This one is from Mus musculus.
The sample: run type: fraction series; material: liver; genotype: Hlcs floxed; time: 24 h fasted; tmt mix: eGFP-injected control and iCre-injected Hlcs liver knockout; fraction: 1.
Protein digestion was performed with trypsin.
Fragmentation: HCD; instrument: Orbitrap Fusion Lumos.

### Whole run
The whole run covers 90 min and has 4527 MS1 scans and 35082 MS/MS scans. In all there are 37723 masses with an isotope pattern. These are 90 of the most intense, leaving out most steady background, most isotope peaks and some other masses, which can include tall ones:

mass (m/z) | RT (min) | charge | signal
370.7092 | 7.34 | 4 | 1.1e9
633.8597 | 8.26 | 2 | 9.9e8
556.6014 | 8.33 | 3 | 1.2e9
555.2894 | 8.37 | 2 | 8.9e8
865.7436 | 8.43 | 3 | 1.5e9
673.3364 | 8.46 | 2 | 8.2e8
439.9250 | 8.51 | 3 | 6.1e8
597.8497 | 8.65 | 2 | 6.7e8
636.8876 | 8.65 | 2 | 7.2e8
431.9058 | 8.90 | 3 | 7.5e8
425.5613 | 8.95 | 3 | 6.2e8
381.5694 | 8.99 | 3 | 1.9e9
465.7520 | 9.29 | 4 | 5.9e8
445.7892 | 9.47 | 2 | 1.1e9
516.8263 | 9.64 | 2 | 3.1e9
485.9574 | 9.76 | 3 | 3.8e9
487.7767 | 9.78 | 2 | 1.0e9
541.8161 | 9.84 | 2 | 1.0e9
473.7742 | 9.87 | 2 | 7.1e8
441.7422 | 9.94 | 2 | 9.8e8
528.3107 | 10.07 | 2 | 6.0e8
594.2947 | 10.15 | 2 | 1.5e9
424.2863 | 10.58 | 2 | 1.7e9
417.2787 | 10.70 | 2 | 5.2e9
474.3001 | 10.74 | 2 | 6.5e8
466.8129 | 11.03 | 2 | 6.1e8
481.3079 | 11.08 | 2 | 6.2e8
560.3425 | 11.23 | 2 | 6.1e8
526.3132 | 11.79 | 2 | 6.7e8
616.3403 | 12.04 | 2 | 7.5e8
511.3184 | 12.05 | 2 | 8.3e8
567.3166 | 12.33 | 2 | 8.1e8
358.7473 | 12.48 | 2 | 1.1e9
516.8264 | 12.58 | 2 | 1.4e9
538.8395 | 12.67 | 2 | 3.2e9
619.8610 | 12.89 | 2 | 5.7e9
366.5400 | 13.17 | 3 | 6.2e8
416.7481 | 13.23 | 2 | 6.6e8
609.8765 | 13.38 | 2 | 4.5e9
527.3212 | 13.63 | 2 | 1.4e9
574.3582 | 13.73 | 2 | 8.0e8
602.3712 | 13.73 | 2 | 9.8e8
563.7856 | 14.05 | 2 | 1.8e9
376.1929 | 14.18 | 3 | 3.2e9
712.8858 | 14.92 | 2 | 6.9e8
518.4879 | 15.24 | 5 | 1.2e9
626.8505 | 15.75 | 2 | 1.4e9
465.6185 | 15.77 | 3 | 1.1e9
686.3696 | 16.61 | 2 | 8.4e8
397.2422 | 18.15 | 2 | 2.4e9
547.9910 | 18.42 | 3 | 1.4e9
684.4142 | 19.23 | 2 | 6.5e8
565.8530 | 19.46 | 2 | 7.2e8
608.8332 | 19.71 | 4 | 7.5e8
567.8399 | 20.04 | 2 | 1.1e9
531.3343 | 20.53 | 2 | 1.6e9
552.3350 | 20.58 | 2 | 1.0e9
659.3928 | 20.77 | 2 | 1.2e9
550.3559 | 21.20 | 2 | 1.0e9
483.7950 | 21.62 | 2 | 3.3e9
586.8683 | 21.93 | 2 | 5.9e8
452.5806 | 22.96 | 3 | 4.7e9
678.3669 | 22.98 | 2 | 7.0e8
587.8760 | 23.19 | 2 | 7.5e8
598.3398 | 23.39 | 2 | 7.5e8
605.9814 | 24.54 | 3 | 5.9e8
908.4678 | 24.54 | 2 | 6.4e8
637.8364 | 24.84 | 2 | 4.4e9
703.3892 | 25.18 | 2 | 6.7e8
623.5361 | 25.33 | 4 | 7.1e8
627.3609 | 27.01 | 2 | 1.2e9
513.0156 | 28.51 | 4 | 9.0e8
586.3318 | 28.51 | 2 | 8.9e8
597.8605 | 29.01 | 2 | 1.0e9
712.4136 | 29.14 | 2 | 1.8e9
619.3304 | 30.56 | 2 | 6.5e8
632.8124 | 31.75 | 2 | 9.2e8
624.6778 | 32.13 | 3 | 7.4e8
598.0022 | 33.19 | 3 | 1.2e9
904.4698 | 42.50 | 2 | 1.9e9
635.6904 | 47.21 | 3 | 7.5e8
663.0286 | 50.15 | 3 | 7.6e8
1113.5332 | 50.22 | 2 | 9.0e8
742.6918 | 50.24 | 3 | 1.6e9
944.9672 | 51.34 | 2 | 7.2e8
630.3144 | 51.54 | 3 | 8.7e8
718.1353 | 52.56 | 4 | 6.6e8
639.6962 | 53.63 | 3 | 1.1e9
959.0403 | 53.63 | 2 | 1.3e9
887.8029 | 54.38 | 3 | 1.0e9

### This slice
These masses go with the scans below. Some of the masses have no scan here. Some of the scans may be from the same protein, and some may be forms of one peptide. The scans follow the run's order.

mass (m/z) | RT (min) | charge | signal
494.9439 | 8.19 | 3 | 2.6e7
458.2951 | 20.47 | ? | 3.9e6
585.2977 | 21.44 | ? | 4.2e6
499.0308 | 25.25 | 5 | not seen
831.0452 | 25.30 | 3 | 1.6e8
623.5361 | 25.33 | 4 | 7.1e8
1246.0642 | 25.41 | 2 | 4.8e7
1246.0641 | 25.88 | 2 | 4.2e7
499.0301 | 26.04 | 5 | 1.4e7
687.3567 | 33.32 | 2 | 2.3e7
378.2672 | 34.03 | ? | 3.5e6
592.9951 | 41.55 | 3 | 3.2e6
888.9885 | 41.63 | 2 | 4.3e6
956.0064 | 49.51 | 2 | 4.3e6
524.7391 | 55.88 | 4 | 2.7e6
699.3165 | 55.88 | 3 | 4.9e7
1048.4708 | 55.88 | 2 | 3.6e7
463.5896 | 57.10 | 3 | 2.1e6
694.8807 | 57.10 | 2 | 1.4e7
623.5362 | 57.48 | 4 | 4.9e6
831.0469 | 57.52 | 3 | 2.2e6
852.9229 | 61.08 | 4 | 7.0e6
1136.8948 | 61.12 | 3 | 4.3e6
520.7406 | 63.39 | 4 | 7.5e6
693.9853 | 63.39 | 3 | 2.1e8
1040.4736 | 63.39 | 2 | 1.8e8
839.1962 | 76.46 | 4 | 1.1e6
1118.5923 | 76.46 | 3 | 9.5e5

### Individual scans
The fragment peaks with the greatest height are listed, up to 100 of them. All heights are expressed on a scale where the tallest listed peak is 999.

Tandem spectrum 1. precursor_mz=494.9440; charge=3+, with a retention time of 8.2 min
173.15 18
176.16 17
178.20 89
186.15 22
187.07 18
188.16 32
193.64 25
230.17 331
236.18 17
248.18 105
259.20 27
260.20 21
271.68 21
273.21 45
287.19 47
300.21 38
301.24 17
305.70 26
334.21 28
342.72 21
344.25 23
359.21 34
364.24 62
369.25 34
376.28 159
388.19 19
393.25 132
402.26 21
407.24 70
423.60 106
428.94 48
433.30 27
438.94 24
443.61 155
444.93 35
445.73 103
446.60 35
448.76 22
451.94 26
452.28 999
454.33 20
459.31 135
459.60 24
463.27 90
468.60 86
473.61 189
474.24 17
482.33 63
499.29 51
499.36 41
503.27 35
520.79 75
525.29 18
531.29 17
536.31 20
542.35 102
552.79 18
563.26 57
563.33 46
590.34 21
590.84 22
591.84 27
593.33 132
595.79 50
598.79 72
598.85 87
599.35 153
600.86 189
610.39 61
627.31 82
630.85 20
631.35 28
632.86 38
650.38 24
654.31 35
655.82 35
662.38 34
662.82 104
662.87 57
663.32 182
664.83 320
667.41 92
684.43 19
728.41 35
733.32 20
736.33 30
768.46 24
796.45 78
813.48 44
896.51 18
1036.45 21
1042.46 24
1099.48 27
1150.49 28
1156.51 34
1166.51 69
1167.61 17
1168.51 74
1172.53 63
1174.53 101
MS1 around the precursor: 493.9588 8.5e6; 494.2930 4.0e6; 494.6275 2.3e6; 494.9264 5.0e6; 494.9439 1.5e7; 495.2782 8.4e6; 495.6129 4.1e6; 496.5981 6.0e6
Fragment ions: 376.28 = y1 +K(tmt) | 193.64 = b1(2+) +(tmt)-R | 499.36 = b2 +L | 684.43 = b4 +QG | 342.72 = b4(2+) | 813.48 = b5 +E | 407.24 = b5(2+) | 459.31 = y2-CH4SO | 482.33 = b2-NH3 | 610.39 = b3-NH3 | 305.70 = b3-NH3(2+) | 667.41 = b4-NH3 | 334.21 = b4-NH3(2+) | 796.45 = b5-NH3 | 896.51 = b6-CH4SO | 473.61 = prec-CH4SO(3+) | 230.17 = intact tag
Best candidate: (tmt)-RLQGEM(ox)M(ox)K(tmt)
Certainty: good
Source protein: Vesicle-associated membrane protein-associated protein A (Vapa, Q9WV55)

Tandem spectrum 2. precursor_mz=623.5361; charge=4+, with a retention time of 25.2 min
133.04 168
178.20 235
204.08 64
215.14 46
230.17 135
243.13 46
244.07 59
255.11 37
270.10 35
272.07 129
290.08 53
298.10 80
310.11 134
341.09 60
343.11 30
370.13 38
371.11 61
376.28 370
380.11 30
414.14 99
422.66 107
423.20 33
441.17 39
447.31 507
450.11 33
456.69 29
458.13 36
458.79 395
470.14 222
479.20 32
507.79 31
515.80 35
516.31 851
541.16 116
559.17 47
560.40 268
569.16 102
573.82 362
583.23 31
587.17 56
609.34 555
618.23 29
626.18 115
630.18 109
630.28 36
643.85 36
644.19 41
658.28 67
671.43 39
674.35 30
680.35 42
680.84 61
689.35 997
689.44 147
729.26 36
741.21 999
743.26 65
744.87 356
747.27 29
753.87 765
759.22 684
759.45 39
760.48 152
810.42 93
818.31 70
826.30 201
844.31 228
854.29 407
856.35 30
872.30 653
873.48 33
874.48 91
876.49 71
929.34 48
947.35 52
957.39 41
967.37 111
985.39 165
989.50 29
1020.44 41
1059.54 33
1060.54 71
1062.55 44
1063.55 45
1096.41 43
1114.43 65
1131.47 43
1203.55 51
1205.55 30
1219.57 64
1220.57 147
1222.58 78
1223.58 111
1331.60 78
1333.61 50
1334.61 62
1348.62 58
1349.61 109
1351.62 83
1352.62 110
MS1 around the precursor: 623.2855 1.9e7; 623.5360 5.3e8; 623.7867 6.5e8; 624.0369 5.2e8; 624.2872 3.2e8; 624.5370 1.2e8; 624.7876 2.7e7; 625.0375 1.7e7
Fragment ions: 376.28 = y1 +K(tmt) | 447.31 = y2 +A | 560.40 = y3 +L | 689.44 = y4 +E | 760.48 = y5 +A | 458.79 = y6(2+) +R | 516.31 = y7(2+) +D | 573.82 = y8(2+) +D | 609.34 = y9(2+) +A | 689.35 = y10(2+) +C(cam) | 753.87 = y11(2+) +E | 810.42 = y12(2+) +L | 290.08 = b2 +EC(cam) | 450.11 = b3 +C(cam) | 587.17 = b4 +H | 644.19 = b5 +G | 759.22 = b6 +D | 380.11 = b6(2+) | 872.30 = b7 +L | 985.39 = b8 +L | 1114.43 = b9 +E | 671.43 = y4-H2O | 507.79 = y7-NH3(2+) | 680.35 = y10-H2O(2+) | 680.84 = y10-NH3(2+) | 744.87 = y11-H2O(2+) | 272.07 = b2-H2O | 569.16 = b4-H2O | 626.18 = b5-H2O | 741.21 = b6-H2O | 371.11 = b6-H2O(2+) | 854.29 = b7-H2O | 967.37 = b8-H2O | 1096.41 = b9-H2O | 559.17 = a4 | 844.31 = a7 | 957.39 = a8 | 215.14 = int. LE-CO | 243.13 = int. LE | 270.10 = int. C(cam)H-CO | 298.10 = int. C(cam)H | 310.11 = int. HGD | 423.20 = int. HGDL | 470.14 = int. C(cam)HGD | 133.04 = imm C(cam) | 230.17 = intact tag
Best candidate: EC(cam)C(cam)HGDLLEC(cam)ADDRAELAK(tmt)
Certainty: firm
Source protein: Albumin (Alb, P07724)

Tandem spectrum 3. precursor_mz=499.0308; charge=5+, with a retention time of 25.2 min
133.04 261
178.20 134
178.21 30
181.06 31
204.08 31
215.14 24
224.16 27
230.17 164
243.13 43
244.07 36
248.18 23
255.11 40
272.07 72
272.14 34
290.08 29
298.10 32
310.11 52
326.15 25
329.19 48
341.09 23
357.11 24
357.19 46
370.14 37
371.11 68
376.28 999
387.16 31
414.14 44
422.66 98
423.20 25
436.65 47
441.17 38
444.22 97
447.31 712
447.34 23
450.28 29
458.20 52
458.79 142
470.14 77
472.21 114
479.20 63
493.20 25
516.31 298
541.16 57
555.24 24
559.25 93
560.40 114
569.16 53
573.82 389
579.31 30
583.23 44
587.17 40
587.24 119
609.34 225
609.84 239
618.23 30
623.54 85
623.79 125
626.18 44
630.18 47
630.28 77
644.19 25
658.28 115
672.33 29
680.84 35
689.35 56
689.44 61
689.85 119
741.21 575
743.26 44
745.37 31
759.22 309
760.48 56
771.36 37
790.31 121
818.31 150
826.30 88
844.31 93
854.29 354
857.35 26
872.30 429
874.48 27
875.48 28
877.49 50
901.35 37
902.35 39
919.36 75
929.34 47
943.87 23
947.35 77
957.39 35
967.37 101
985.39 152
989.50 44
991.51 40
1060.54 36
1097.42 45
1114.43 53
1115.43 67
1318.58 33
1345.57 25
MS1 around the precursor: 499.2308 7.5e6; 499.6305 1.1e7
The same neutral mass as scan 2, in a different charge state and at about the same time. The peaks in common include scan 2's y3, y4, y5, y6(2+), y7(2+), y8(2+), y9(2+) and y10(2+).
Fragment ions: 376.28 = y1 +K(tmt) | 447.31 = y2 +A | 224.16 = y2(2+) | 560.40 = y3 +L | 689.44 = y4 +E | 760.48 = y5 +A | 458.79 = y6(2+) +R | 516.31 = y7(2+) +D | 573.82 = y8(2+) +D | 609.34 = y9(2+) +A | 689.35 = y10(2+) +C(cam) | 290.08 = b2 +EC(cam) | 587.17 = b4 +C(cam)H | 644.19 = b5 +G | 759.22 = b6 +D | 872.30 = b7 +L | 436.65 = b7(2+) | 985.39 = b8 +L | 493.20 = b8(2+) | 1114.43 = b9 +E | 450.28 = y6-NH3(2+) | 680.84 = y10-NH3(2+) | 272.07 = b2-H2O | 569.16 = b4-H2O | 626.18 = b5-H2O | 741.21 = b6-H2O | 371.11 = b6-H2O(2+) | 854.29 = b7-H2O | 967.37 = b8-H2O | 844.31 = a7 | 957.39 = a8 | 623.54 = prec(4+) | 215.14 = int. LE-CO | 243.13 = int. LE | 272.14 = int. DR | 298.10 = int. C(cam)H | 310.11 = int. HGD | 357.19 = int. RAE | 387.16 = int. DDR | 423.20 = int. HGDL | 458.20 = int. ADDR | 470.14 = int. C(cam)HGD | 472.21 = int. DRAE | 133.04 = imm C(cam) | 230.17 = intact tag | 609.84 = y9(2+)+i | 623.79 = prec(4+)+i | 1115.43 = b9+i
Best candidate: EC(cam)C(cam)HGDLLEC(cam)ADDRAELAK(tmt)
Certainty: firm
Source protein: Albumin (Alb, P07724)

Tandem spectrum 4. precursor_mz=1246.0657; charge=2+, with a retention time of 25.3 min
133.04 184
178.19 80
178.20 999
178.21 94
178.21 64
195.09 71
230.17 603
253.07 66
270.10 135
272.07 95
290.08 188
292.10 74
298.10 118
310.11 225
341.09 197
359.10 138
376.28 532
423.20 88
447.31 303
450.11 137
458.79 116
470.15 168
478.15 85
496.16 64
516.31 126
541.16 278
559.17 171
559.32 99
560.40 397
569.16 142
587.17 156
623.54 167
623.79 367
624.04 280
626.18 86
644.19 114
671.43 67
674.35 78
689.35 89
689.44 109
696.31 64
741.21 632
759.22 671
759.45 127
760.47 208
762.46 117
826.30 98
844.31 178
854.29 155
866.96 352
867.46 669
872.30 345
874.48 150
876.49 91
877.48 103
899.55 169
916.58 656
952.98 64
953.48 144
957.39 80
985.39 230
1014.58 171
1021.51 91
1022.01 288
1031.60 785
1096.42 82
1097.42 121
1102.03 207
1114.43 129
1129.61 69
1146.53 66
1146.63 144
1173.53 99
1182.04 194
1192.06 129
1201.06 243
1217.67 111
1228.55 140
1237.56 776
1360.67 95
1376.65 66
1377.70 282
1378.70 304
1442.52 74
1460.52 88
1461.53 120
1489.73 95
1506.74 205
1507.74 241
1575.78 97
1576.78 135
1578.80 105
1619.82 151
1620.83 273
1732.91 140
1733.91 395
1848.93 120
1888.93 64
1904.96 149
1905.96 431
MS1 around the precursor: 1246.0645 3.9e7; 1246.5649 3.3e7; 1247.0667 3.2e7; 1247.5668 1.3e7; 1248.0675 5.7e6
The same neutral mass as scan 3, at another charge and at about the same time. Recurring here: that scan's b8, b9, y1, y2, y3, y4, y5 and y10(2+).
Fragment ions: 376.28 = y1 +K(tmt) | 447.31 = y2 +A | 560.40 = y3 +L | 689.44 = y4 +E | 760.47 = y5 +A | 916.58 = y6 +R | 1031.60 = y7 +D | 1146.63 = y8 +D | 1217.67 = y9 +A | 1377.70 = y10 +C(cam) | 689.35 = y10(2+) | 1506.74 = y11 +E | 1619.82 = y12 +L | 1732.91 = y13 +L | 866.96 = y13(2+) | 1904.96 = y15 +GD | 952.98 = y15(2+) | 1021.51 = y16(2+) +H | 290.08 = b2 +EC(cam) | 450.11 = b3 +C(cam) | 587.17 = b4 +H | 644.19 = b5 +G | 759.22 = b6 +D | 872.30 = b7 +L | 985.39 = b8 +L | 1114.43 = b9 +E | 1460.52 = b12 +C(cam)AD | 671.43 = y4-H2O | 899.55 = y6-NH3 | 1014.58 = y7-NH3 | 1129.61 = y8-NH3 | 1360.67 = y10-NH3 | 272.07 = b2-H2O | 569.16 = b4-H2O | 626.18 = b5-H2O | 741.21 = b6-H2O | 854.29 = b7-H2O | 1096.42 = b9-H2O | 1442.52 = b12-H2O | 559.17 = a4 | 844.31 = a7 | 957.39 = a8 | 1237.56 = prec-NH3(2+) | 195.09 = int. HG | 270.10 = int. C(cam)H-CO | 298.10 = int. C(cam)H | 310.11 = int. HGD | 423.20 = int. HGDL | 470.15 = int. C(cam)HGD | 133.04 = imm C(cam) | 230.17 = intact tag | 867.46 = y13(2+)+i | 953.48 = y15(2+)+i | 1378.70 = y10+i | 1461.53 = b12+i | 1507.74 = y11+i | 1620.83 = y12+i
Best candidate: EC(cam)C(cam)HGDLLEC(cam)ADDRAELAK(tmt)
Certainty: firm
Source protein: Albumin (Alb, P07724)

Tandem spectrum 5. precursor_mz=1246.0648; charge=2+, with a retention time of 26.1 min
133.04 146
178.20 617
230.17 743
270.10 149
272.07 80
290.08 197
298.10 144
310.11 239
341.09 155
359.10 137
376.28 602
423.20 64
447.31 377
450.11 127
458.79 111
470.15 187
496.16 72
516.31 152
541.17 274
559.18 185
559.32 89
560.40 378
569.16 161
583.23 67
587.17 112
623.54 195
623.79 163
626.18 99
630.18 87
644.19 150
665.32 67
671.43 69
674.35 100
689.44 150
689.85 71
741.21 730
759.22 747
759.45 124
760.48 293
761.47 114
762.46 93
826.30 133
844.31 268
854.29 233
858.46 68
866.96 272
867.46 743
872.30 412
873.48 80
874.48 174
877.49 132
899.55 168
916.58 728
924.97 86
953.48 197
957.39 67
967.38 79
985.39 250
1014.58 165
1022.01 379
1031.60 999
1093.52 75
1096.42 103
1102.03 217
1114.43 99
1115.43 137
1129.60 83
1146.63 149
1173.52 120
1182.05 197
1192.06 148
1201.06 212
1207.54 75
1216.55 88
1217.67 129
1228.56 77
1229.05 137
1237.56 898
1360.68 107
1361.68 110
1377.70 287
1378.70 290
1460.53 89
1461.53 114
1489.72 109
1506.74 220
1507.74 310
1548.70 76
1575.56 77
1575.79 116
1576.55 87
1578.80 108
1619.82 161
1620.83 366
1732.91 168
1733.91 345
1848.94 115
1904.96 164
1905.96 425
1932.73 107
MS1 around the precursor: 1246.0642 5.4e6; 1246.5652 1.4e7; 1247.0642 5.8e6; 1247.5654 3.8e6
The same neutral mass as scan 2, at another charge. The peaks in common include that scan's b7, b8, b9, y1, y2, y3, y4 and y5.
Fragment ions: 376.28 = y1 +K(tmt) | 447.31 = y2 +A | 560.40 = y3 +L | 689.44 = y4 +E | 760.48 = y5 +A | 916.58 = y6 +R | 1031.60 = y7 +D | 1146.63 = y8 +D | 1217.67 = y9 +A | 1377.70 = y10 +C(cam) | 1506.74 = y11 +E | 1619.82 = y12 +L | 1732.91 = y13 +L | 866.96 = y13(2+) | 1904.96 = y15 +GD | 290.08 = b2 +EC(cam) | 450.11 = b3 +C(cam) | 587.17 = b4 +H | 644.19 = b5 +G | 759.22 = b6 +D | 872.30 = b7 +L | 985.39 = b8 +L | 1114.43 = b9 +E | 1460.53 = b12 +C(cam)AD | 1575.56 = b13 +D | 671.43 = y4-H2O | 899.55 = y6-NH3 | 1014.58 = y7-NH3 | 1129.60 = y8-NH3 | 1360.68 = y10-NH3 | 1489.72 = y11-NH3 | 272.07 = b2-H2O | 569.16 = b4-H2O | 626.18 = b5-H2O | 741.21 = b6-H2O | 854.29 = b7-H2O | 967.38 = b8-H2O | 1096.42 = b9-H2O | 559.18 = a4 | 844.31 = a7 | 957.39 = a8 | 1237.56 = prec-NH3(2+) | 270.10 = int. C(cam)H-CO | 298.10 = int. C(cam)H | 310.11 = int. HGD | 423.20 = int. HGDL | 470.15 = int. C(cam)HGD | 133.04 = imm C(cam) | 230.17 = intact tag | 1361.68 = y10-NH3+i | 1378.70 = y10+i | 1461.53 = b12+i | 1507.74 = y11+i | 1576.55 = b13+i | 1733.91 = y13+i
Best candidate: EC(cam)C(cam)HGDLLEC(cam)ADDRAELAK(tmt)
Certainty: firm
Source protein: Albumin (Alb, P07724)

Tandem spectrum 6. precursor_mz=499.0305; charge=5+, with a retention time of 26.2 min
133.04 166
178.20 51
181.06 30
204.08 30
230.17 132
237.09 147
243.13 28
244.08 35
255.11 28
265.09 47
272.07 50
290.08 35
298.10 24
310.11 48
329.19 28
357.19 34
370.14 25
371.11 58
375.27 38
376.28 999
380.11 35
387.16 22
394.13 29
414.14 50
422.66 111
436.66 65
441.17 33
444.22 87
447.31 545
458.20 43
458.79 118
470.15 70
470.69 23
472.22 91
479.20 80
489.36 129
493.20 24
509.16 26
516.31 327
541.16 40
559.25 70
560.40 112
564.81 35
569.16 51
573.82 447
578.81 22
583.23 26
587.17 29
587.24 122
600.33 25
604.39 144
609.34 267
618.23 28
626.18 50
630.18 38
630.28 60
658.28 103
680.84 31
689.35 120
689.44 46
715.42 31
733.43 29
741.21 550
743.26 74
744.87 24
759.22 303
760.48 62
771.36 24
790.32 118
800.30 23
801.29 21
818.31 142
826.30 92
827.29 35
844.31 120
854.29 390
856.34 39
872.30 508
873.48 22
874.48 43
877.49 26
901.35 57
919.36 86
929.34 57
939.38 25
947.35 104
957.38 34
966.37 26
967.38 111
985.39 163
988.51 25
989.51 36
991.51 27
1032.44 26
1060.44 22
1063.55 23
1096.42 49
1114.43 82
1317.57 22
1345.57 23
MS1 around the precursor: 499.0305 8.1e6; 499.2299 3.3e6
The same neutral mass as scan 4, in a different charge state. Recurring here: scan 4's b8, b9, y1, y2, y3, y4, y5 and y10(2+).
Fragment ions: 376.28 = y1 +K(tmt) | 447.31 = y2 +A | 560.40 = y3 +L | 689.44 = y4 +E | 760.48 = y5 +A | 458.79 = y6(2+) +R | 516.31 = y7(2+) +D | 573.82 = y8(2+) +D | 609.34 = y9(2+) +A | 689.35 = y10(2+) +C(cam) | 290.08 = b2 +EC(cam) | 587.17 = b4 +C(cam)H | 759.22 = b6 +GD | 380.11 = b6(2+) | 872.30 = b7 +L | 436.66 = b7(2+) | 985.39 = b8 +L | 493.20 = b8(2+) | 1114.43 = b9 +E | 966.37 = b16(2+) | 564.81 = y8-H2O(2+) | 600.33 = y9-H2O(2+) | 680.84 = y10-NH3(2+) | 744.87 = y11-H2O(2+) | 272.07 = b2-H2O | 569.16 = b4-H2O | 626.18 = b5-H2O | 741.21 = b6-H2O | 371.11 = b6-H2O(2+) | 854.29 = b7-H2O | 967.38 = b8-H2O | 1096.42 = b9-H2O | 844.31 = a7 | 243.13 = int. LE | 298.10 = int. C(cam)H | 310.11 = int. HGD | 357.19 = int. RAE | 387.16 = int. DDR | 458.20 = int. ADDR | 470.15 = int. C(cam)HGD | 472.22 = int. DRAE | 133.04 = imm C(cam) | 230.17 = intact tag
Best candidate: EC(cam)C(cam)HGDLLEC(cam)ADDRAELAK(tmt)
Certainty: firm
Source protein: Albumin (Alb, P07724)

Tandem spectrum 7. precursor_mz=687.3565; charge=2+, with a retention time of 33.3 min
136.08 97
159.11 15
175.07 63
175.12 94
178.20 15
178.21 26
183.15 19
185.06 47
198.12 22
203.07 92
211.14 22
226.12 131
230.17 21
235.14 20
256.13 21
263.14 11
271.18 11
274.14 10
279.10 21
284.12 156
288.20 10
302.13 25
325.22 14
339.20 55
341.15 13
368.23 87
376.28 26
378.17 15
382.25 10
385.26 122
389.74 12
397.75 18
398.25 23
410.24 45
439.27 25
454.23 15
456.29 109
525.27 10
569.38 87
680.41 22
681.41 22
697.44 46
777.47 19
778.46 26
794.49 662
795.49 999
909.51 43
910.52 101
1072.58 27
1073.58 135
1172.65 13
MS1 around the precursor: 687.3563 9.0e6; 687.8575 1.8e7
Fragment ions: 175.12 = y1 +R | 288.20 = y2 +L | 385.26 = y3 +P | 456.29 = y4 +A | 569.38 = y5 +L | 697.44 = y6 +Q | 794.49 = y7 +P | 397.75 = y7(2+) | 909.51 = y8 +D | 1072.58 = y9 +Y | 203.07 = b2 +DS | 302.13 = b3 +V | 271.18 = y2-NH3 | 368.23 = y3-NH3 | 439.27 = y4-NH3 | 680.41 = y6-NH3 | 777.47 = y7-NH3 | 185.06 = b2-H2O | 284.12 = b3-H2O | 175.07 = a2 | 274.14 = a3 | 183.15 = int. PL-CO | 198.12 = int. PQ-CO | 211.14 = int. PL | 226.12 = int. PQ | 235.14 = int. VY-CO | 263.14 = int. VY | 279.10 = int. YD | 339.20 = int. PQL | 341.15 = int. DPQ | 378.17 = int. VYD | 410.24 = int. PQLA | 454.23 = int. DPQL | 136.08 = imm Y
Best candidate: DSVYDPQLAPLR
Certainty: firm
Source protein: Carbonic anhydrase 5A, mitochondrial (Ca5a, P23589)

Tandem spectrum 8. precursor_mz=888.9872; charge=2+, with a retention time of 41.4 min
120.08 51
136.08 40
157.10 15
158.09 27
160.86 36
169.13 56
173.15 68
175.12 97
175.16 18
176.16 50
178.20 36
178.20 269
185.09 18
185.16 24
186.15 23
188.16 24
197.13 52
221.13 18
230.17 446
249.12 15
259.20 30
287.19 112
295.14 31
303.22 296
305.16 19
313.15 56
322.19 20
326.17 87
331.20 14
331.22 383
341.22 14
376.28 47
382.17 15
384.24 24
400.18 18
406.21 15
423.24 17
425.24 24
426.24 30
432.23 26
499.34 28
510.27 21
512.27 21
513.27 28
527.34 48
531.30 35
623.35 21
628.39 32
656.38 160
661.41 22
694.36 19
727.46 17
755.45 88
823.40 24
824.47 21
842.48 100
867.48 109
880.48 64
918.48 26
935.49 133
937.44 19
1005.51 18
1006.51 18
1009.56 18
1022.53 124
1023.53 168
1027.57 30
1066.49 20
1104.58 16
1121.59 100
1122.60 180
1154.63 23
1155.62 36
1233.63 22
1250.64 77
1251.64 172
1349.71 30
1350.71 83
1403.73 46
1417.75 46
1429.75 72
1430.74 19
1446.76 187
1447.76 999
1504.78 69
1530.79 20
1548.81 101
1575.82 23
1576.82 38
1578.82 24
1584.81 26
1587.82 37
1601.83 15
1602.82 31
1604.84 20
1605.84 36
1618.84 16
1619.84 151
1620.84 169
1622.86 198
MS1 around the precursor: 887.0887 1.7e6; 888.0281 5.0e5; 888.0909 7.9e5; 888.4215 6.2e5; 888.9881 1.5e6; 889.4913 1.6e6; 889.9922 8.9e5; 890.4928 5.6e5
Fragment ions: 175.12 = y1 +R | 322.19 = y2 +F | 423.24 = y3 +T | 510.27 = y4 +S | 623.35 = y5 +L | 935.49 = y8 +PSQ | 1022.53 = y9 +S | 1121.59 = y10 +V | 1250.64 = y11 +E | 1349.71 = y12 +V | 1446.76 = y13 +P | 331.22 = b1 +(tmt)-T | 527.34 = b3 +PV | 656.38 = b4 +E | 755.45 = b5 +V | 842.48 = b6 +S | 1154.63 = b9 +PSQ | 158.09 = y1-NH3 | 305.16 = y2-NH3 | 406.21 = y3-NH3 | 918.48 = y8-NH3 | 824.47 = b6-H2O | 303.22 = a1 | 499.34 = a3 | 628.39 = a4 | 727.46 = a5 | 295.14 = int. PSQ-H2O | 313.15 = int. PSQ | 326.17 = int. PVE | 400.18 = int. SPSQ | 425.24 = int. PVEV | 426.24 = int. PSQL | 512.27 = int. PVEVS | 513.27 = int. PSQLS | 120.08 = imm F | 230.17 = intact tag
Best candidate: (tmt)-TPVEVSPSQLSTFR
Certainty: firm
Source protein: Carbonic anhydrase 5A, mitochondrial (Ca5a, P23589)

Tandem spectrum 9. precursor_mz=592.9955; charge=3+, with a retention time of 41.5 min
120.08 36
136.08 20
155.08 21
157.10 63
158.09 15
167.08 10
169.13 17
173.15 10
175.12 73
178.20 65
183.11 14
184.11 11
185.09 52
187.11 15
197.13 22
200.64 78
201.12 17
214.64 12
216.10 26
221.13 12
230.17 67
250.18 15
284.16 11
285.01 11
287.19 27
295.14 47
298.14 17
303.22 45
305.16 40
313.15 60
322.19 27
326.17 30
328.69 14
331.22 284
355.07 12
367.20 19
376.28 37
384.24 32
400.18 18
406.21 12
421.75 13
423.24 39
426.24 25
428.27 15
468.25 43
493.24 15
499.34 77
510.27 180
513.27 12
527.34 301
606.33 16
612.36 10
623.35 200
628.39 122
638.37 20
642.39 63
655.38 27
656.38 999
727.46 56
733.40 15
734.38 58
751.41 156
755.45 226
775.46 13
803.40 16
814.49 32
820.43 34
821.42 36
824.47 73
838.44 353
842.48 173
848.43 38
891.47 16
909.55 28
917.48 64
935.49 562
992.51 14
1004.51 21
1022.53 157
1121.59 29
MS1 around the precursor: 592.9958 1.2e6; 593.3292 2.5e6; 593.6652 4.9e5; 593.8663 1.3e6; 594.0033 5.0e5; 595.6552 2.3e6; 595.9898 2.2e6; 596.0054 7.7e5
The same neutral mass as scan 8, in a different charge state and at about the same time. The peaks in common include scan 8's y1, y2, y3, y4, y5, y8, y9 and y10.
Fragment ions: 175.12 = y1 +R | 322.19 = y2 +F | 423.24 = y3 +T | 510.27 = y4 +S | 623.35 = y5 +L | 751.41 = y6 +Q | 838.44 = y7 +S | 935.49 = y8 +P | 468.25 = y8(2+) | 1022.53 = y9 +S | 1121.59 = y10 +V | 331.22 = b1 +(tmt)-T | 428.27 = b2 +P | 527.34 = b3 +V | 656.38 = b4 +E | 755.45 = b5 +V | 842.48 = b6 +S | 158.09 = y1-NH3 | 305.16 = y2-NH3 | 406.21 = y3-NH3 | 493.24 = y4-NH3 | 606.33 = y5-NH3 | 733.40 = y6-H2O | 734.38 = y6-NH3 | 367.20 = y6-H2O(2+) | 820.43 = y7-H2O | 821.42 = y7-NH3 | 917.48 = y8-H2O | 1004.51 = y9-H2O | 638.37 = b4-H2O | 824.47 = b6-H2O | 303.22 = a1 | 499.34 = a3 | 628.39 = a4 | 727.46 = a5 | 814.49 = a6 | 157.10 = int. SP-CO | 167.08 = int. SP-H2O | 169.13 = int. PV-CO | 183.11 = int. LS-H2O | 185.09 = int. SP | 187.11 = int. VS | 197.13 = int. PV | 201.12 = int. LS | 216.10 = int. SQ | 284.16 = int. VSP | 295.14 = int. PSQ-H2O | 313.15 = int. PSQ | 326.17 = int. PVE | 400.18 = int. SPSQ | 426.24 = int. PSQL | 513.27 = int. PSQLS | 120.08 = imm F | 230.17 = intact tag
Best candidate: (tmt)-TPVEVSPSQLSTFR
Certainty: firm
Source protein: Carbonic anhydrase 5A, mitochondrial (Ca5a, P23589)

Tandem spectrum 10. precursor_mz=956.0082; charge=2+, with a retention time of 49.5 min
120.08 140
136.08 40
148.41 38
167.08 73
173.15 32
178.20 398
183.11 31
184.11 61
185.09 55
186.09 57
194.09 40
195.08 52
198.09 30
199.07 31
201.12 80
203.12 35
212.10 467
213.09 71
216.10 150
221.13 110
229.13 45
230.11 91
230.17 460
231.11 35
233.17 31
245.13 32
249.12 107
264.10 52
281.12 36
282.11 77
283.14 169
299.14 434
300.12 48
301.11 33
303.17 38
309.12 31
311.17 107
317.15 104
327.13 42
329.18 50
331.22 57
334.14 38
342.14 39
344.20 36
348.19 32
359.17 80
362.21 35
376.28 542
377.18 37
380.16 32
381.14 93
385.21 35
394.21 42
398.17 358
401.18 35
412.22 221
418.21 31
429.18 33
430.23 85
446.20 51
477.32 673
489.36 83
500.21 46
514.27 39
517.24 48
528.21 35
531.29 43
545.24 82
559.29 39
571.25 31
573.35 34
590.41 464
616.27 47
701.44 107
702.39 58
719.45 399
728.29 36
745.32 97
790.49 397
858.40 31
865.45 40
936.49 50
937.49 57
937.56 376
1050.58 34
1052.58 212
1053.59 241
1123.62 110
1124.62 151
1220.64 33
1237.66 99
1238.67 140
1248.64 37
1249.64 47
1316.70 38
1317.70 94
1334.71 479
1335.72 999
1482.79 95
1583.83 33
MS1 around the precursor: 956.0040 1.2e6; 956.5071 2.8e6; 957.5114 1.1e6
Fragment ions: 376.28 = y1 +K(tmt) | 477.32 = y2 +T | 590.41 = y3 +I | 719.45 = y4 +E | 790.49 = y5 +A | 937.56 = y6 +F | 1052.58 = y7 +D | 1123.62 = y8 +A | 1237.66 = y9 +N | 1334.71 = y10 +P | 201.12 = b2 +LS | 329.18 = b3 +Q | 430.23 = b4 +T | 701.44 = y4-H2O | 1220.64 = y9-NH3 | 1316.70 = y10-H2O | 183.11 = b2-H2O | 311.17 = b3-H2O | 412.22 = b4-H2O | 559.29 = b5-H2O | 283.14 = int. PNA | 299.14 = int. SQT-H2O | 301.11 = int. NAD | 317.15 = int. SQT | 334.14 = int. ADF | 359.17 = int. FPN | 377.18 = int. QTF | 398.17 = int. PNAD | 545.24 = int. PNADF | 616.27 = int. PNADFA | 120.08 = imm F | 230.17 = intact tag | 1053.59 = y7+i | 1124.62 = y8+i | 1238.67 = y9+i
Best candidate: LSQTFPNADFAEITK(tmt)
Certainty: firm
Source protein: Albumin (Alb, P07724)

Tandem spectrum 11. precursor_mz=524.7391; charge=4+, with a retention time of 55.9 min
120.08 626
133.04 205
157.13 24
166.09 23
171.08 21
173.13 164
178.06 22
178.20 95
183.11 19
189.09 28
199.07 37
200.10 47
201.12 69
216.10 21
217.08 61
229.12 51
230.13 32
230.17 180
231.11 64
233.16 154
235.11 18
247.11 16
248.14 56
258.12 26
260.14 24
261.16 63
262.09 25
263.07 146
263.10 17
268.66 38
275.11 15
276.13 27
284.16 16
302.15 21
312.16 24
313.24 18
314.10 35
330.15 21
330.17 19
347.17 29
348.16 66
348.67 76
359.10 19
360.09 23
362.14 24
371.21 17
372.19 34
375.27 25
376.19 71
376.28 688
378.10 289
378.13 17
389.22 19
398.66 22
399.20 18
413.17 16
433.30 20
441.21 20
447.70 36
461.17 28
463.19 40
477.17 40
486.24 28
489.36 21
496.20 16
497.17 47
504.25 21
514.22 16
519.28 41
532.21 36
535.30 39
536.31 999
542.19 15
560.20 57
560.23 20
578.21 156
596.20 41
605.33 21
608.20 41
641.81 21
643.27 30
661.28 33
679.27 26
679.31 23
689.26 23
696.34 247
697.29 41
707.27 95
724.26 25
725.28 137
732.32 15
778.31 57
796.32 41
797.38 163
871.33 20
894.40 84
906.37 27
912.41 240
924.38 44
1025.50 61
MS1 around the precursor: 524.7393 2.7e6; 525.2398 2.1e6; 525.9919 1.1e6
Fragment ions: 376.28 = y1 +K(tmt) | 536.31 = y2 +C(cam) | 268.66 = y2(2+) | 696.34 = y3 +C(cam) | 348.67 = y3(2+) | 797.38 = y4 +T | 399.20 = y4(2+) | 912.41 = y5 +D | 1025.50 = y6 +L | 201.12 = b2 +TV | 348.16 = b3 +M(ox) | 463.19 = b4 +D | 578.21 = b5 +D | 725.28 = b6 +F | 796.32 = b7 +A | 924.38 = b8 +Q | 519.28 = y2-NH3 | 260.14 = y2-NH3(2+) | 679.31 = y3-NH3 | 894.40 = y5-H2O | 447.70 = y5-H2O(2+) | 504.25 = y6-H2O(2+) | 641.81 = y8-H2O(2+) | 183.11 = b2-H2O | 284.16 = b3-CH4SO | 330.15 = b3-H2O | 514.22 = b5-CH4SO | 560.20 = b5-H2O | 661.28 = b6-CH4SO | 707.27 = b6-H2O | 732.32 = b7-CH4SO | 778.31 = b7-H2O | 906.37 = b8-H2O | 173.13 = a2 | 697.29 = a6 | 189.09 = int. DT-CO | 199.07 = int. DT-H2O | 200.10 = int. AQ | 217.08 = int. DT | 229.12 = int. LD | 233.16 = int. FL-CO | 235.11 = int. DF-CO | 247.11 = int. VM(ox) | 248.14 = int. QF-CO | 261.16 = int. FL | 262.09 = int. TC(cam) | 263.07 = int. M(ox)D | 263.10 = int. DF | 276.13 = int. QF | 312.16 = int. LDT-H2O | 330.17 = int. LDT | 347.17 = int. FAQ | 362.14 = int. VM(ox)D | 376.19 = int. FLD | 378.10 = int. M(ox)DD | 378.13 = int. DDF | 389.22 = int. QFL | 477.17 = int. VM(ox)DD | 120.08 = imm F | 133.04 = imm C(cam) | 230.17 = intact tag
Best candidate: TVM(ox)DDFAQFLDTC(cam)C(cam)K(tmt)
Certainty: firm
Source protein: Albumin (Alb, P07724)

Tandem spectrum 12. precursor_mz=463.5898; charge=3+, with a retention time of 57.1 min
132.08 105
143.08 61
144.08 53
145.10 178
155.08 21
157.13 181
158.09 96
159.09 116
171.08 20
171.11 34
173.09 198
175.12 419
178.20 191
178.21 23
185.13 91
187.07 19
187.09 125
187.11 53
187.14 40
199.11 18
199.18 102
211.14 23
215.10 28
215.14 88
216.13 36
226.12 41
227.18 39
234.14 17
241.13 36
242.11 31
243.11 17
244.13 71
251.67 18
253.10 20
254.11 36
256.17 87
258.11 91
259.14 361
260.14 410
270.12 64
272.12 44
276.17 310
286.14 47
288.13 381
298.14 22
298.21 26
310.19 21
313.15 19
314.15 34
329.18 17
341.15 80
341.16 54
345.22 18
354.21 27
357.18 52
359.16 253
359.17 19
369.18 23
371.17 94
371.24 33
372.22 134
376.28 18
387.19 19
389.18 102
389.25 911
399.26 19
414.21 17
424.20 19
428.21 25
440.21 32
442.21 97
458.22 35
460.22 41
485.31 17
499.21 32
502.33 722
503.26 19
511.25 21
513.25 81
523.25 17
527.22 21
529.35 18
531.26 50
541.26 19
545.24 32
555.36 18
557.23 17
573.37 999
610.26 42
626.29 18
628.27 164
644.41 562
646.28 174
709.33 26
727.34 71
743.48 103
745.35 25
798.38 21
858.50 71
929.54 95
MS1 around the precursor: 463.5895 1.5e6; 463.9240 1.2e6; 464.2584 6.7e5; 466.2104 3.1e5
Fragment ions: 175.12 = y1 +R | 276.17 = y2 +T | 389.25 = y3 +I | 502.33 = y4 +I | 251.67 = y4(2+) | 573.37 = y5 +A | 644.41 = y6 +A | 743.48 = y7 +V | 858.50 = y8 +D | 929.54 = y9 +A | 288.13 = b2 +TW | 389.18 = b3 +T | 460.22 = b4 +A | 531.26 = b5 +A | 646.28 = b6 +D | 745.35 = b7 +V | 158.09 = y1-NH3 | 259.14 = y2-NH3 | 371.24 = y3-H2O | 372.22 = y3-NH3 | 485.31 = y4-NH3 | 555.36 = y5-H2O | 270.12 = b2-H2O | 371.17 = b3-H2O | 442.21 = b4-H2O | 513.25 = b5-H2O | 628.27 = b6-H2O | 727.34 = b7-H2O | 798.38 = b8-H2O | 260.14 = a2 | 503.26 = a5 | 143.08 = int. AA | 145.10 = int. TA-CO | 155.08 = int. TA-H2O | 157.13 = int. AI-CO | 171.11 = int. VA | 173.09 = int. TA | 185.13 = int. AI | 187.07 = int. AD | 187.11 = int. DV-CO | 187.14 = int. IT-CO | 199.18 = int. II-CO | 215.10 = int. DV | 215.14 = int. IT | 226.12 = int. TAA-H2O | 227.18 = int. II | 244.13 = int. TAA | 256.17 = int. AAI | 258.11 = int. AAD | 286.14 = int. ADV | 298.21 = int. AII | 341.16 = int. WTA-H2O | 357.18 = int. AADV | 359.16 = int. TAAD | 359.17 = int. WTA | 399.26 = int. AIIT | 159.09 = imm W
Best candidate: TWTAADVAAIITR
Certainty: firm
Source protein: H-2 class I histocompatibility antigen, Q10 alpha chain (H2-Q10, P01898)

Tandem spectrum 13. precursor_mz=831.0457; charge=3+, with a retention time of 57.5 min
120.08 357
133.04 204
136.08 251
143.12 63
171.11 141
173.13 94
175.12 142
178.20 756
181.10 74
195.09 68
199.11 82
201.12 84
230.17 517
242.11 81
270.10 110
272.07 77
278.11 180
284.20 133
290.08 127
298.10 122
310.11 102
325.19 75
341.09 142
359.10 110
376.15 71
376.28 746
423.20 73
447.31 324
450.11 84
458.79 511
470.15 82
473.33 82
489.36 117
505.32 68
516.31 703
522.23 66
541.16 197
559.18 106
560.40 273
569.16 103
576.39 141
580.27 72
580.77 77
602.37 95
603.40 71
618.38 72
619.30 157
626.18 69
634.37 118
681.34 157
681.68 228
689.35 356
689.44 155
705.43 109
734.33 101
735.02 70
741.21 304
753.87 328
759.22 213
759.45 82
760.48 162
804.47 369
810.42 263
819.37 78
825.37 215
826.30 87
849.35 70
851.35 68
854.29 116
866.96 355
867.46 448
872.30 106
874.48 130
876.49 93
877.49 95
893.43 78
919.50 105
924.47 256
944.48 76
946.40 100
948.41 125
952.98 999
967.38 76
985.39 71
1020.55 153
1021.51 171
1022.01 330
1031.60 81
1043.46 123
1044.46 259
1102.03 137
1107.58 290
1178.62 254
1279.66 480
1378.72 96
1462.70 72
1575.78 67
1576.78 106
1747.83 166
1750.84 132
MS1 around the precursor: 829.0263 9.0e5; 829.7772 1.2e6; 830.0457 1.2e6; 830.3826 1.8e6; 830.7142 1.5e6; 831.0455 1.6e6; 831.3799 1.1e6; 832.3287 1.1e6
The same neutral mass as scan 2, at another charge, but 32 min later. The peaks in common include scan 2's y3, y4, y5, y6(2+), y7(2+), y10(2+), y11(2+) and y12(2+).
Fragment ions: 376.28 = y1 +K(tmt) | 447.31 = y2 +A | 560.40 = y3 +L | 689.44 = y4 +E | 760.48 = y5 +A | 458.79 = y6(2+) +R | 1031.60 = y7 +D | 516.31 = y7(2+) | 689.35 = y10(2+) +C(cam)AD | 753.87 = y11(2+) +E | 810.42 = y12(2+) +L | 866.96 = y13(2+) +L | 924.47 = y14(2+) +D | 952.98 = y15(2+) +G | 1021.51 = y16(2+) +H | 681.34 = y16(3+) | 290.08 = b2 +EC(cam) | 450.11 = b3 +C(cam) | 759.22 = b6 +HGD | 872.30 = b7 +L | 985.39 = b8 +L | 944.48 = y15-NH3(2+) | 272.07 = b2-H2O | 569.16 = b4-H2O | 626.18 = b5-H2O | 741.21 = b6-H2O | 854.29 = b7-H2O | 967.38 = b8-H2O | 825.37 = prec-NH3(3+) | 195.09 = int. HG | 270.10 = int. C(cam)H-CO | 298.10 = int. C(cam)H | 310.11 = int. HGD | 423.20 = int. HGDL | 470.15 = int. C(cam)HGD | 133.04 = imm C(cam) | 230.17 = intact tag | 681.68 = y16(3+)+i | 867.46 = y13(2+)+i | 1022.01 = y16(2+)+i
Best candidate: EC(cam)C(cam)HGDLLEC(cam)ADDRAELAK(tmt)
Certainty: firm
Source protein: Albumin (Alb, P07724)

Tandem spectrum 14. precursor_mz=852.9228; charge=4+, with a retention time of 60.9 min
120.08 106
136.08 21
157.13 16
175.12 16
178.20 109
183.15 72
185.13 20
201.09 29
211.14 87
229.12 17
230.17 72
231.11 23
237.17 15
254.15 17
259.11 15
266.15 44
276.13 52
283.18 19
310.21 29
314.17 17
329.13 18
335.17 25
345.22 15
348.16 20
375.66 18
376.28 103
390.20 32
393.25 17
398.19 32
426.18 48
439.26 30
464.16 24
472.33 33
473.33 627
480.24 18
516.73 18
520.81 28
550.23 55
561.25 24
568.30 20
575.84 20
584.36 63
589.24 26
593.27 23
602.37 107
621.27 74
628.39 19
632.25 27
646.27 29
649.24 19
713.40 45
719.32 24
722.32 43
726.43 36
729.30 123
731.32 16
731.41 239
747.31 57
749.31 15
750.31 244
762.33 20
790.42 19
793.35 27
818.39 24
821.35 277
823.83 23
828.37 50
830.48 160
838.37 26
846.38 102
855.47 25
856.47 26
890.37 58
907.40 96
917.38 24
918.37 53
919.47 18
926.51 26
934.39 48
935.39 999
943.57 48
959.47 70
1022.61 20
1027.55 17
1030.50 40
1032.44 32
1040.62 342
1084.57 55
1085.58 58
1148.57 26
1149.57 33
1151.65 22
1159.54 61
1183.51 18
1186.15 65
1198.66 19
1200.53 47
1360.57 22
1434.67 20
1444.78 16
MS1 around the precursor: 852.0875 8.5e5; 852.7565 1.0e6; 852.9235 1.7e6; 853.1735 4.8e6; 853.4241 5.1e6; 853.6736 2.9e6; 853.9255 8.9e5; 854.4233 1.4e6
Fragment ions: 376.28 = y1 +K(tmt) | 473.33 = y2 +P | 237.17 = y2(2+) | 602.37 = y3 +E | 731.41 = y4 +E | 830.48 = y5 +V | 943.57 = y6 +L | 1040.62 = y7 +P | 520.81 = y7(2+) | 1444.78 = y10 +EFQ | 390.20 = b1 +(tmt)-C(cam) | 550.23 = b2 +C(cam) | 621.27 = b3 +A | 750.31 = b4 +E | 821.35 = b5 +A | 935.39 = b6 +N | 1032.44 = b7 +P | 1200.53 = b9 +PA | 1360.57 = b10 +C(cam) | 584.36 = y3-H2O | 713.40 = y4-H2O | 1022.61 = y7-H2O | 1151.65 = y8-NH3 | 575.84 = y8-H2O(2+) | 917.38 = b6-H2O | 918.37 = b6-NH3 | 1183.51 = b9-NH3 | 593.27 = a3 | 722.32 = a4 | 793.35 = a5 | 907.40 = a6 | 157.13 = int. LA-CO | 183.15 = int. PL-CO | 185.13 = int. LA | 201.09 = int. AE | 211.14 = int. PL | 229.12 = int. VE | 266.15 = int. PPA | 276.13 = int. FQ | 310.21 = int. PLV | 314.17 = int. LAE | 329.13 = int. PAC(cam) | 348.16 = int. AEF | 426.18 = int. PPAC(cam) | 439.26 = int. PLVE | 568.30 = int. PLVEE | 589.24 = int. PPAC(cam)Y | 646.27 = int. PPAC(cam)YG | 120.08 = imm F | 136.08 = imm Y | 230.17 = intact tag
Best candidate: (tmt)-C(cam)C(cam)AEANPPAC(cam)YGTVLAEFQPLVEEPK(tmt)
Certainty: firm
Source protein: Albumin (Alb, P07724)

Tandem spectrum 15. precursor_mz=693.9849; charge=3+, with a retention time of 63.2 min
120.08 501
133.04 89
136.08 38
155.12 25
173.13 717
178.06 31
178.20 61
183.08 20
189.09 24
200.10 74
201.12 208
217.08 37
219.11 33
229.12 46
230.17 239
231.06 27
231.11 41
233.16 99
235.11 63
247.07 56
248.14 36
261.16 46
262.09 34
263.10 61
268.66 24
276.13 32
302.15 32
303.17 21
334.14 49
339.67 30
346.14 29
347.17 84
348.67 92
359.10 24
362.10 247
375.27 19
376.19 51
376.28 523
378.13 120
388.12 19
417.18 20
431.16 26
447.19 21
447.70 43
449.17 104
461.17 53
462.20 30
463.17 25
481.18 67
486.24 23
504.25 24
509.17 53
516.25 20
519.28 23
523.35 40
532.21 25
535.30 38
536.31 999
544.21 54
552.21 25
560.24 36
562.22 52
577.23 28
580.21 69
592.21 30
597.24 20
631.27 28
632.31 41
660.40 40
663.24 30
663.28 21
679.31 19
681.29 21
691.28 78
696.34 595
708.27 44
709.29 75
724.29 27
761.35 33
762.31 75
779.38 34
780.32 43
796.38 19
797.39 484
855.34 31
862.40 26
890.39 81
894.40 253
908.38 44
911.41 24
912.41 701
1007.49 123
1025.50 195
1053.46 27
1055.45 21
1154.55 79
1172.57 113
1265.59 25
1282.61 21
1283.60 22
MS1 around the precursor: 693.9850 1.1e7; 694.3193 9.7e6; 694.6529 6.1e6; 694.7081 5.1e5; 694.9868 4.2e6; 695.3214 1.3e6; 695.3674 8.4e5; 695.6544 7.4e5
Compared with scan 11, the neutral mass is about 15.99 Da lighter. Recurring here: that scan's y1, y2, y2(2+), y3, y3(2+), y4, y5 and y6. Moved by the same mass: that scan's b4 to 447.19, b5 to 562.22, b6 to 709.29, b7 to 780.32, b8 to 908.38.
Fragment ions: 376.28 = y1 +K(tmt) | 536.31 = y2 +C(cam) | 268.66 = y2(2+) | 696.34 = y3 +C(cam) | 348.67 = y3(2+) | 797.39 = y4 +T | 912.41 = y5 +D | 1025.50 = y6 +L | 1172.57 = y7 +F | 201.12 = b2 +TV | 447.19 = b4 +MD | 562.22 = b5 +D | 709.29 = b6 +F | 780.32 = b7 +A | 908.38 = b8 +Q | 1055.45 = b9 +F | 519.28 = y2-NH3 | 679.31 = y3-NH3 | 779.38 = y4-H2O | 894.40 = y5-H2O | 447.70 = y5-H2O(2+) | 1007.49 = y6-H2O | 504.25 = y6-H2O(2+) | 1154.55 = y7-H2O | 1282.61 = y8-H2O | 1283.60 = y8-NH3 | 544.21 = b5-H2O | 691.28 = b6-H2O | 762.31 = b7-H2O | 173.13 = a2 | 681.29 = a6 | 189.09 = int. DT-CO | 200.10 = int. AQ | 217.08 = int. DT | 219.11 = int. FA | 229.12 = int. LD | 231.06 = int. DD | 233.16 = int. FL-CO | 235.11 = int. DF-CO | 247.07 = int. MD | 248.14 = int. QF-CO | 261.16 = int. FL | 262.09 = int. TC(cam) | 263.10 = int. DF | 276.13 = int. QF | 334.14 = int. DFA | 346.14 = int. VMD | 347.17 = int. FAQ | 362.10 = int. MDD | 376.19 = int. FLD | 378.13 = int. DDF | 449.17 = int. DDFA | 461.17 = int. VMDD | 462.20 = int. DFAQ | 509.17 = int. MDDF | 120.08 = imm F | 133.04 = imm C(cam) | 230.17 = intact tag
Best candidate: TVMDDFAQFLDTC(cam)C(cam)K(tmt)
Certainty: firm
Source protein: Albumin (Alb, P07724)

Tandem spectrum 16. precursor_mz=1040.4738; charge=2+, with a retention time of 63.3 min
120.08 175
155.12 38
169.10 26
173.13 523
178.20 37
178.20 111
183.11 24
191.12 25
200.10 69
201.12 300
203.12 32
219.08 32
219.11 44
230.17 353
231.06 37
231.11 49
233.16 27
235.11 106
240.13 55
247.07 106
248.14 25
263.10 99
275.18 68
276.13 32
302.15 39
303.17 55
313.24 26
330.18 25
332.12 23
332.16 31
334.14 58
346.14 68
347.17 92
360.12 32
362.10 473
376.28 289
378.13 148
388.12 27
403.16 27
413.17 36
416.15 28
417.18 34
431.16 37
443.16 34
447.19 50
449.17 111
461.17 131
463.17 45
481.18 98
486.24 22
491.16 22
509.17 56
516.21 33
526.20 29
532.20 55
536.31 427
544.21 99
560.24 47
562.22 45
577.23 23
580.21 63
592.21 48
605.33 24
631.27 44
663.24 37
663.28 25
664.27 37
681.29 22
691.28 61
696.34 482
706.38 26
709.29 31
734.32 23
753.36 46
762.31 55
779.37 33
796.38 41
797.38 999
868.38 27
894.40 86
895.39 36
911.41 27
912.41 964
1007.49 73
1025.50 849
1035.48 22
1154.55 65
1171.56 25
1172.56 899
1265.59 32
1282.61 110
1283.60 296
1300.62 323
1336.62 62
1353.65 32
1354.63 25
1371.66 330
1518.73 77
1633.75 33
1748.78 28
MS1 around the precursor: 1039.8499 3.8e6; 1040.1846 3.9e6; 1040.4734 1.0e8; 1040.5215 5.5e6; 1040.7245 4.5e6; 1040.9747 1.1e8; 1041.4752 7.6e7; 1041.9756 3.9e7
Same neutral mass as scan 15, at another charge and at about the same time. The peaks in common include scan 15's b6, y1, y2, y3, y4, y5, y6 and y7.
Fragment ions: 376.28 = y1 +K(tmt) | 536.31 = y2 +C(cam) | 696.34 = y3 +C(cam) | 797.38 = y4 +T | 912.41 = y5 +D | 1025.50 = y6 +L | 1172.56 = y7 +F | 1300.62 = y8 +Q | 1371.66 = y9 +A | 1518.73 = y10 +F | 1633.75 = y11 +D | 1748.78 = y12 +D | 201.12 = b2 +TV | 332.16 = b3 +M | 447.19 = b4 +D | 562.22 = b5 +D | 709.29 = b6 +F | 779.37 = y4-H2O | 894.40 = y5-H2O | 895.39 = y5-NH3 | 1007.49 = y6-H2O | 1154.55 = y7-H2O | 1282.61 = y8-H2O | 1283.60 = y8-NH3 | 1353.65 = y9-H2O | 1354.63 = y9-NH3 | 183.11 = b2-H2O | 544.21 = b5-H2O | 691.28 = b6-H2O | 762.31 = b7-H2O | 173.13 = a2 | 681.29 = a6 | 191.12 = int. FA-CO | 200.10 = int. AQ | 219.08 = int. MD-CO | 219.11 = int. FA | 231.06 = int. DD | 235.11 = int. DF-CO | 247.07 = int. MD | 248.14 = int. QF-CO | 263.10 = int. DF | 276.13 = int. QF | 334.14 = int. DFA | 346.14 = int. VMD | 347.17 = int. FAQ | 362.10 = int. MDD | 378.13 = int. DDF | 449.17 = int. DDFA | 461.17 = int. VMDD | 509.17 = int. MDDF | 120.08 = imm F | 230.17 = intact tag
Best candidate: TVMDDFAQFLDTC(cam)C(cam)K(tmt)
Certainty: firm
Source protein: Albumin (Alb, P07724)

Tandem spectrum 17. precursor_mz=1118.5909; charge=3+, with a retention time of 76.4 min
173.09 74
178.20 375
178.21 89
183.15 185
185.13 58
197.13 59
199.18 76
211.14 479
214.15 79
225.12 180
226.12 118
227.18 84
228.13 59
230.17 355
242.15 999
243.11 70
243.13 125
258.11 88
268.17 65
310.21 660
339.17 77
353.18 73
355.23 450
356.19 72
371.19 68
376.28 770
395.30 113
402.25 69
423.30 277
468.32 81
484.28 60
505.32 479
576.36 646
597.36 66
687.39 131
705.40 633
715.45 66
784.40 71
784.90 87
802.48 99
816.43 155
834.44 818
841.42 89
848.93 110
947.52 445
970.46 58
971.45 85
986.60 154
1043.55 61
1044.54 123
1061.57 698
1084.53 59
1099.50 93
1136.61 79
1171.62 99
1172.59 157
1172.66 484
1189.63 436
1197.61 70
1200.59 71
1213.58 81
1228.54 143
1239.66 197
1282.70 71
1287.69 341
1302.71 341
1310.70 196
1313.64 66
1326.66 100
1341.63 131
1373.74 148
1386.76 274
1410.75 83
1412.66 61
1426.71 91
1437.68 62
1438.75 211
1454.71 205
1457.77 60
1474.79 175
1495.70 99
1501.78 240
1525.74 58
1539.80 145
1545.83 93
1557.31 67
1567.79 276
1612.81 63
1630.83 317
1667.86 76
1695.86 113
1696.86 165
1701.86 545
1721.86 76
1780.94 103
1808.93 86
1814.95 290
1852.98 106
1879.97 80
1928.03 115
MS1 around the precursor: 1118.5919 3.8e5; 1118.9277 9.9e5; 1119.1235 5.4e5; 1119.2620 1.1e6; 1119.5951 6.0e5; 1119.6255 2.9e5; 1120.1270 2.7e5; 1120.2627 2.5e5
Fragment ions: 376.28 = y1 +K(tmt) | 505.32 = y2 +E | 576.36 = y3 +A | 705.40 = y4 +E | 834.44 = y5 +E | 947.52 = y6 +L | 1061.57 = y7 +N | 1189.63 = y8 +Q | 1302.71 = y9 +L | 1373.74 = y10 +A | 1474.79 = y11 +T | 1545.83 = y12 +A | 242.15 = b2 +IQ | 355.23 = b3 +L | 468.32 = b4 +L | 597.36 = b5 +E | 1239.66 = b10 | 1310.70 = b11 +A | 1438.75 = b12 +Q | 1567.79 = b13 +E | 784.40 = b13(2+) | 1695.86 = b14 +Q | 1808.93 = b15 +L | 1879.97 = b16 +A | 687.39 = y4-H2O | 816.43 = y5-H2O | 1043.55 = y7-H2O | 1044.54 = y7-NH3 | 1171.62 = y8-H2O | 1457.77 = y11-NH3 | 225.12 = b2-NH3 | 214.15 = a2 | 1282.70 = a11 | 1410.75 = a12 | 1539.80 = a13 | 1667.86 = a14 | 1780.94 = a15 | 173.09 = int. AT | 185.13 = int. LA | 199.18 = int. LL-CO | 227.18 = int. LL | 228.13 = int. NL | 243.11 = int. QN | 243.13 = int. LE | 258.11 = int. QE | 353.18 = int. EQL-H2O | 356.19 = int. LQN | 371.19 = int. EQL | 484.28 = int. QLLE | 230.17 = intact tag | 784.90 = b13(2+)+i | 1696.86 = b14+i
Best candidate: IQLLEEELDRAQEQLATALQNLEEAEK(tmt)
Certainty: firm
Source protein: Tropomyosin alpha-4 chain (Tpm4, Q6IRU2)

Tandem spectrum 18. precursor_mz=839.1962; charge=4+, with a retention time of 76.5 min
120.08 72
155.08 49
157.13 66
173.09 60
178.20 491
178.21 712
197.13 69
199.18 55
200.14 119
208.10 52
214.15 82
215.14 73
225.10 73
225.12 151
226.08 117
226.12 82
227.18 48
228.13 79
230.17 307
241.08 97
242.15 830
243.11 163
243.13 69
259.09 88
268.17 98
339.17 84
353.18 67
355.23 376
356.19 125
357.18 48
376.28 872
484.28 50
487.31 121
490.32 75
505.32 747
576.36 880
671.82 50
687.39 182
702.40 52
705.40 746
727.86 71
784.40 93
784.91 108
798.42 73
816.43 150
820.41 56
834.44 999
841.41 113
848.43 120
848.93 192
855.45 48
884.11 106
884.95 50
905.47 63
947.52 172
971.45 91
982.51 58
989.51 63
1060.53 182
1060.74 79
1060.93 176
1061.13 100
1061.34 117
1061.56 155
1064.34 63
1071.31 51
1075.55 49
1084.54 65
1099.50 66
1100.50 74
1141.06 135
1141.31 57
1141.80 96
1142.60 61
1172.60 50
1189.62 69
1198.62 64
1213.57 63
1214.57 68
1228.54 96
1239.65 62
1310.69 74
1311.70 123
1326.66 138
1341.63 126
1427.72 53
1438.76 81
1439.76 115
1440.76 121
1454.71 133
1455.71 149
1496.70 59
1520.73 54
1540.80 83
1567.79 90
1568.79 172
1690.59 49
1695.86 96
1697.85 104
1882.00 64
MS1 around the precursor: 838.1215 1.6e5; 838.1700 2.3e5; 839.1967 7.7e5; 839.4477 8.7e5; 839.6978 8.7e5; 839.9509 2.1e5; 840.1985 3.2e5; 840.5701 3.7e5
Same neutral mass as scan 17, at another charge and at about the same time. Recurring here: scan 17's y1, y2, y3, y4, y5, y6, y7 and y8.
Fragment ions: 376.28 = y1 +K(tmt) | 505.32 = y2 +E | 576.36 = y3 +A | 705.40 = y4 +E | 834.44 = y5 +E | 947.52 = y6 +L | 1061.56 = y7 +N | 1189.62 = y8 +Q | 242.15 = b2 +IQ | 355.23 = b3 +L | 855.45 = b7 | 1239.65 = b10 +LDR | 1310.69 = b11 +A | 1438.76 = b12 +Q | 1567.79 = b13 +E | 784.40 = b13(2+) | 1695.86 = b14 +Q | 848.43 = b14(2+) | 487.31 = y2-H2O | 687.39 = y4-H2O | 816.43 = y5-H2O | 1172.60 = y8-NH3 | 225.12 = b2-NH3 | 982.51 = b17-NH3(2+) | 214.15 = a2 | 155.08 = int. AT-H2O | 173.09 = int. AT | 199.18 = int. LL-CO | 200.14 = int. NL-CO | 215.14 = int. LE-CO | 227.18 = int. LL | 228.13 = int. NL | 241.08 = int. EE-H2O | 243.11 = int. QN | 243.13 = int. LE | 259.09 = int. EE | 339.17 = int. NLE-H2O | 356.19 = int. LQN | 357.18 = int. NLE | 484.28 = int. QLLE | 230.17 = intact tag | 784.91 = b13(2+)+i | 848.93 = b14(2+)+i | 1439.76 = b12+i | 1440.76 = b12+2i
Best candidate: IQLLEEELDRAQEQLATALQNLEEAEK(tmt)
Certainty: firm
Source protein: Tropomyosin alpha-4 chain (Tpm4, Q6IRU2)

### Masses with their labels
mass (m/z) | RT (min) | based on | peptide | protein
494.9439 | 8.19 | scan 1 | (tmt)-RLQGEM(ox)M(ox)K(tmt) | Vapa
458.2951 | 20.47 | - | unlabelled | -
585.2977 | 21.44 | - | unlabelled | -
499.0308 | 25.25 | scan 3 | EC(cam)C(cam)HGDLLEC(cam)ADDRAELAK(tmt) | Alb
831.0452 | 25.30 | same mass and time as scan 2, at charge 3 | EC(cam)C(cam)HGDLLEC(cam)ADDRAELAK(tmt) | Alb
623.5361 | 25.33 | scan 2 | EC(cam)C(cam)HGDLLEC(cam)ADDRAELAK(tmt) | Alb
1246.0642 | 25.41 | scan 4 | EC(cam)C(cam)HGDLLEC(cam)ADDRAELAK(tmt) | Alb
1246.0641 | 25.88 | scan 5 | EC(cam)C(cam)HGDLLEC(cam)ADDRAELAK(tmt) | Alb
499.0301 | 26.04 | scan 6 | EC(cam)C(cam)HGDLLEC(cam)ADDRAELAK(tmt) | Alb
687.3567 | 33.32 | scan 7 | DSVYDPQLAPLR | Ca5a
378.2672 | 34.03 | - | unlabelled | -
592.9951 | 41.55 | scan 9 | (tmt)-TPVEVSPSQLSTFR | Ca5a
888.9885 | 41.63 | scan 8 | (tmt)-TPVEVSPSQLSTFR | Ca5a
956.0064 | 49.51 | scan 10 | LSQTFPNADFAEITK(tmt) | Alb
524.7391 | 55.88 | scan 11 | TVM(ox)DDFAQFLDTC(cam)C(cam)K(tmt) | Alb
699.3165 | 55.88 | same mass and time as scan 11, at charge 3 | TVM(ox)DDFAQFLDTC(cam)C(cam)K(tmt) | Alb
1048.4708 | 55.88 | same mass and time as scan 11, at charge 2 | TVM(ox)DDFAQFLDTC(cam)C(cam)K(tmt) | Alb
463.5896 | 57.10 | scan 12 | TWTAADVAAIITR | H2-Q10
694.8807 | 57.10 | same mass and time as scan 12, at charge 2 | TWTAADVAAIITR | H2-Q10
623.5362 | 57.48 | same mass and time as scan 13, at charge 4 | EC(cam)C(cam)HGDLLEC(cam)ADDRAELAK(tmt) | Alb
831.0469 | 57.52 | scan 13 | EC(cam)C(cam)HGDLLEC(cam)ADDRAELAK(tmt) | Alb
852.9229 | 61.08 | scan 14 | (tmt)-C(cam)C(cam)AEANPPAC(cam)YGTVLAEFQPLVEEPK(tmt) | Alb
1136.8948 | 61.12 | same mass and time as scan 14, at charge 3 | (tmt)-C(cam)C(cam)AEANPPAC(cam)YGTVLAEFQPLVEEPK(tmt) | Alb
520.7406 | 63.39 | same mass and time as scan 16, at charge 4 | TVMDDFAQFLDTC(cam)C(cam)K(tmt) | Alb
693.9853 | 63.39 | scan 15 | TVMDDFAQFLDTC(cam)C(cam)K(tmt) | Alb
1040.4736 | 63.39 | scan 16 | TVMDDFAQFLDTC(cam)C(cam)K(tmt) | Alb
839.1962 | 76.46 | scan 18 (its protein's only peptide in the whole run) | IQLLEEELDRAQEQLATALQNLEEAEK(tmt) | Tpm4 (rests on one peptide)
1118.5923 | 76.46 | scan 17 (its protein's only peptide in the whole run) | IQLLEEELDRAQEQLATALQNLEEAEK(tmt) | Tpm4 (rests on one peptide)

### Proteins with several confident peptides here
- Scans 2, 3, 4, 5, 6, 10, 11, 13, 14, 15 and 16: 4 peptides of Albumin (Alb, P07724). These scans cover residues 243-257, 268-286, 384-409 and 570-584 of its 608 residues.
- Scans 7, 8 and 9: 2 peptides of Carbonic anhydrase 5A, mitochondrial (Ca5a, P23589). These scans cover residues 67-78 and 244-257 of its 299 residues.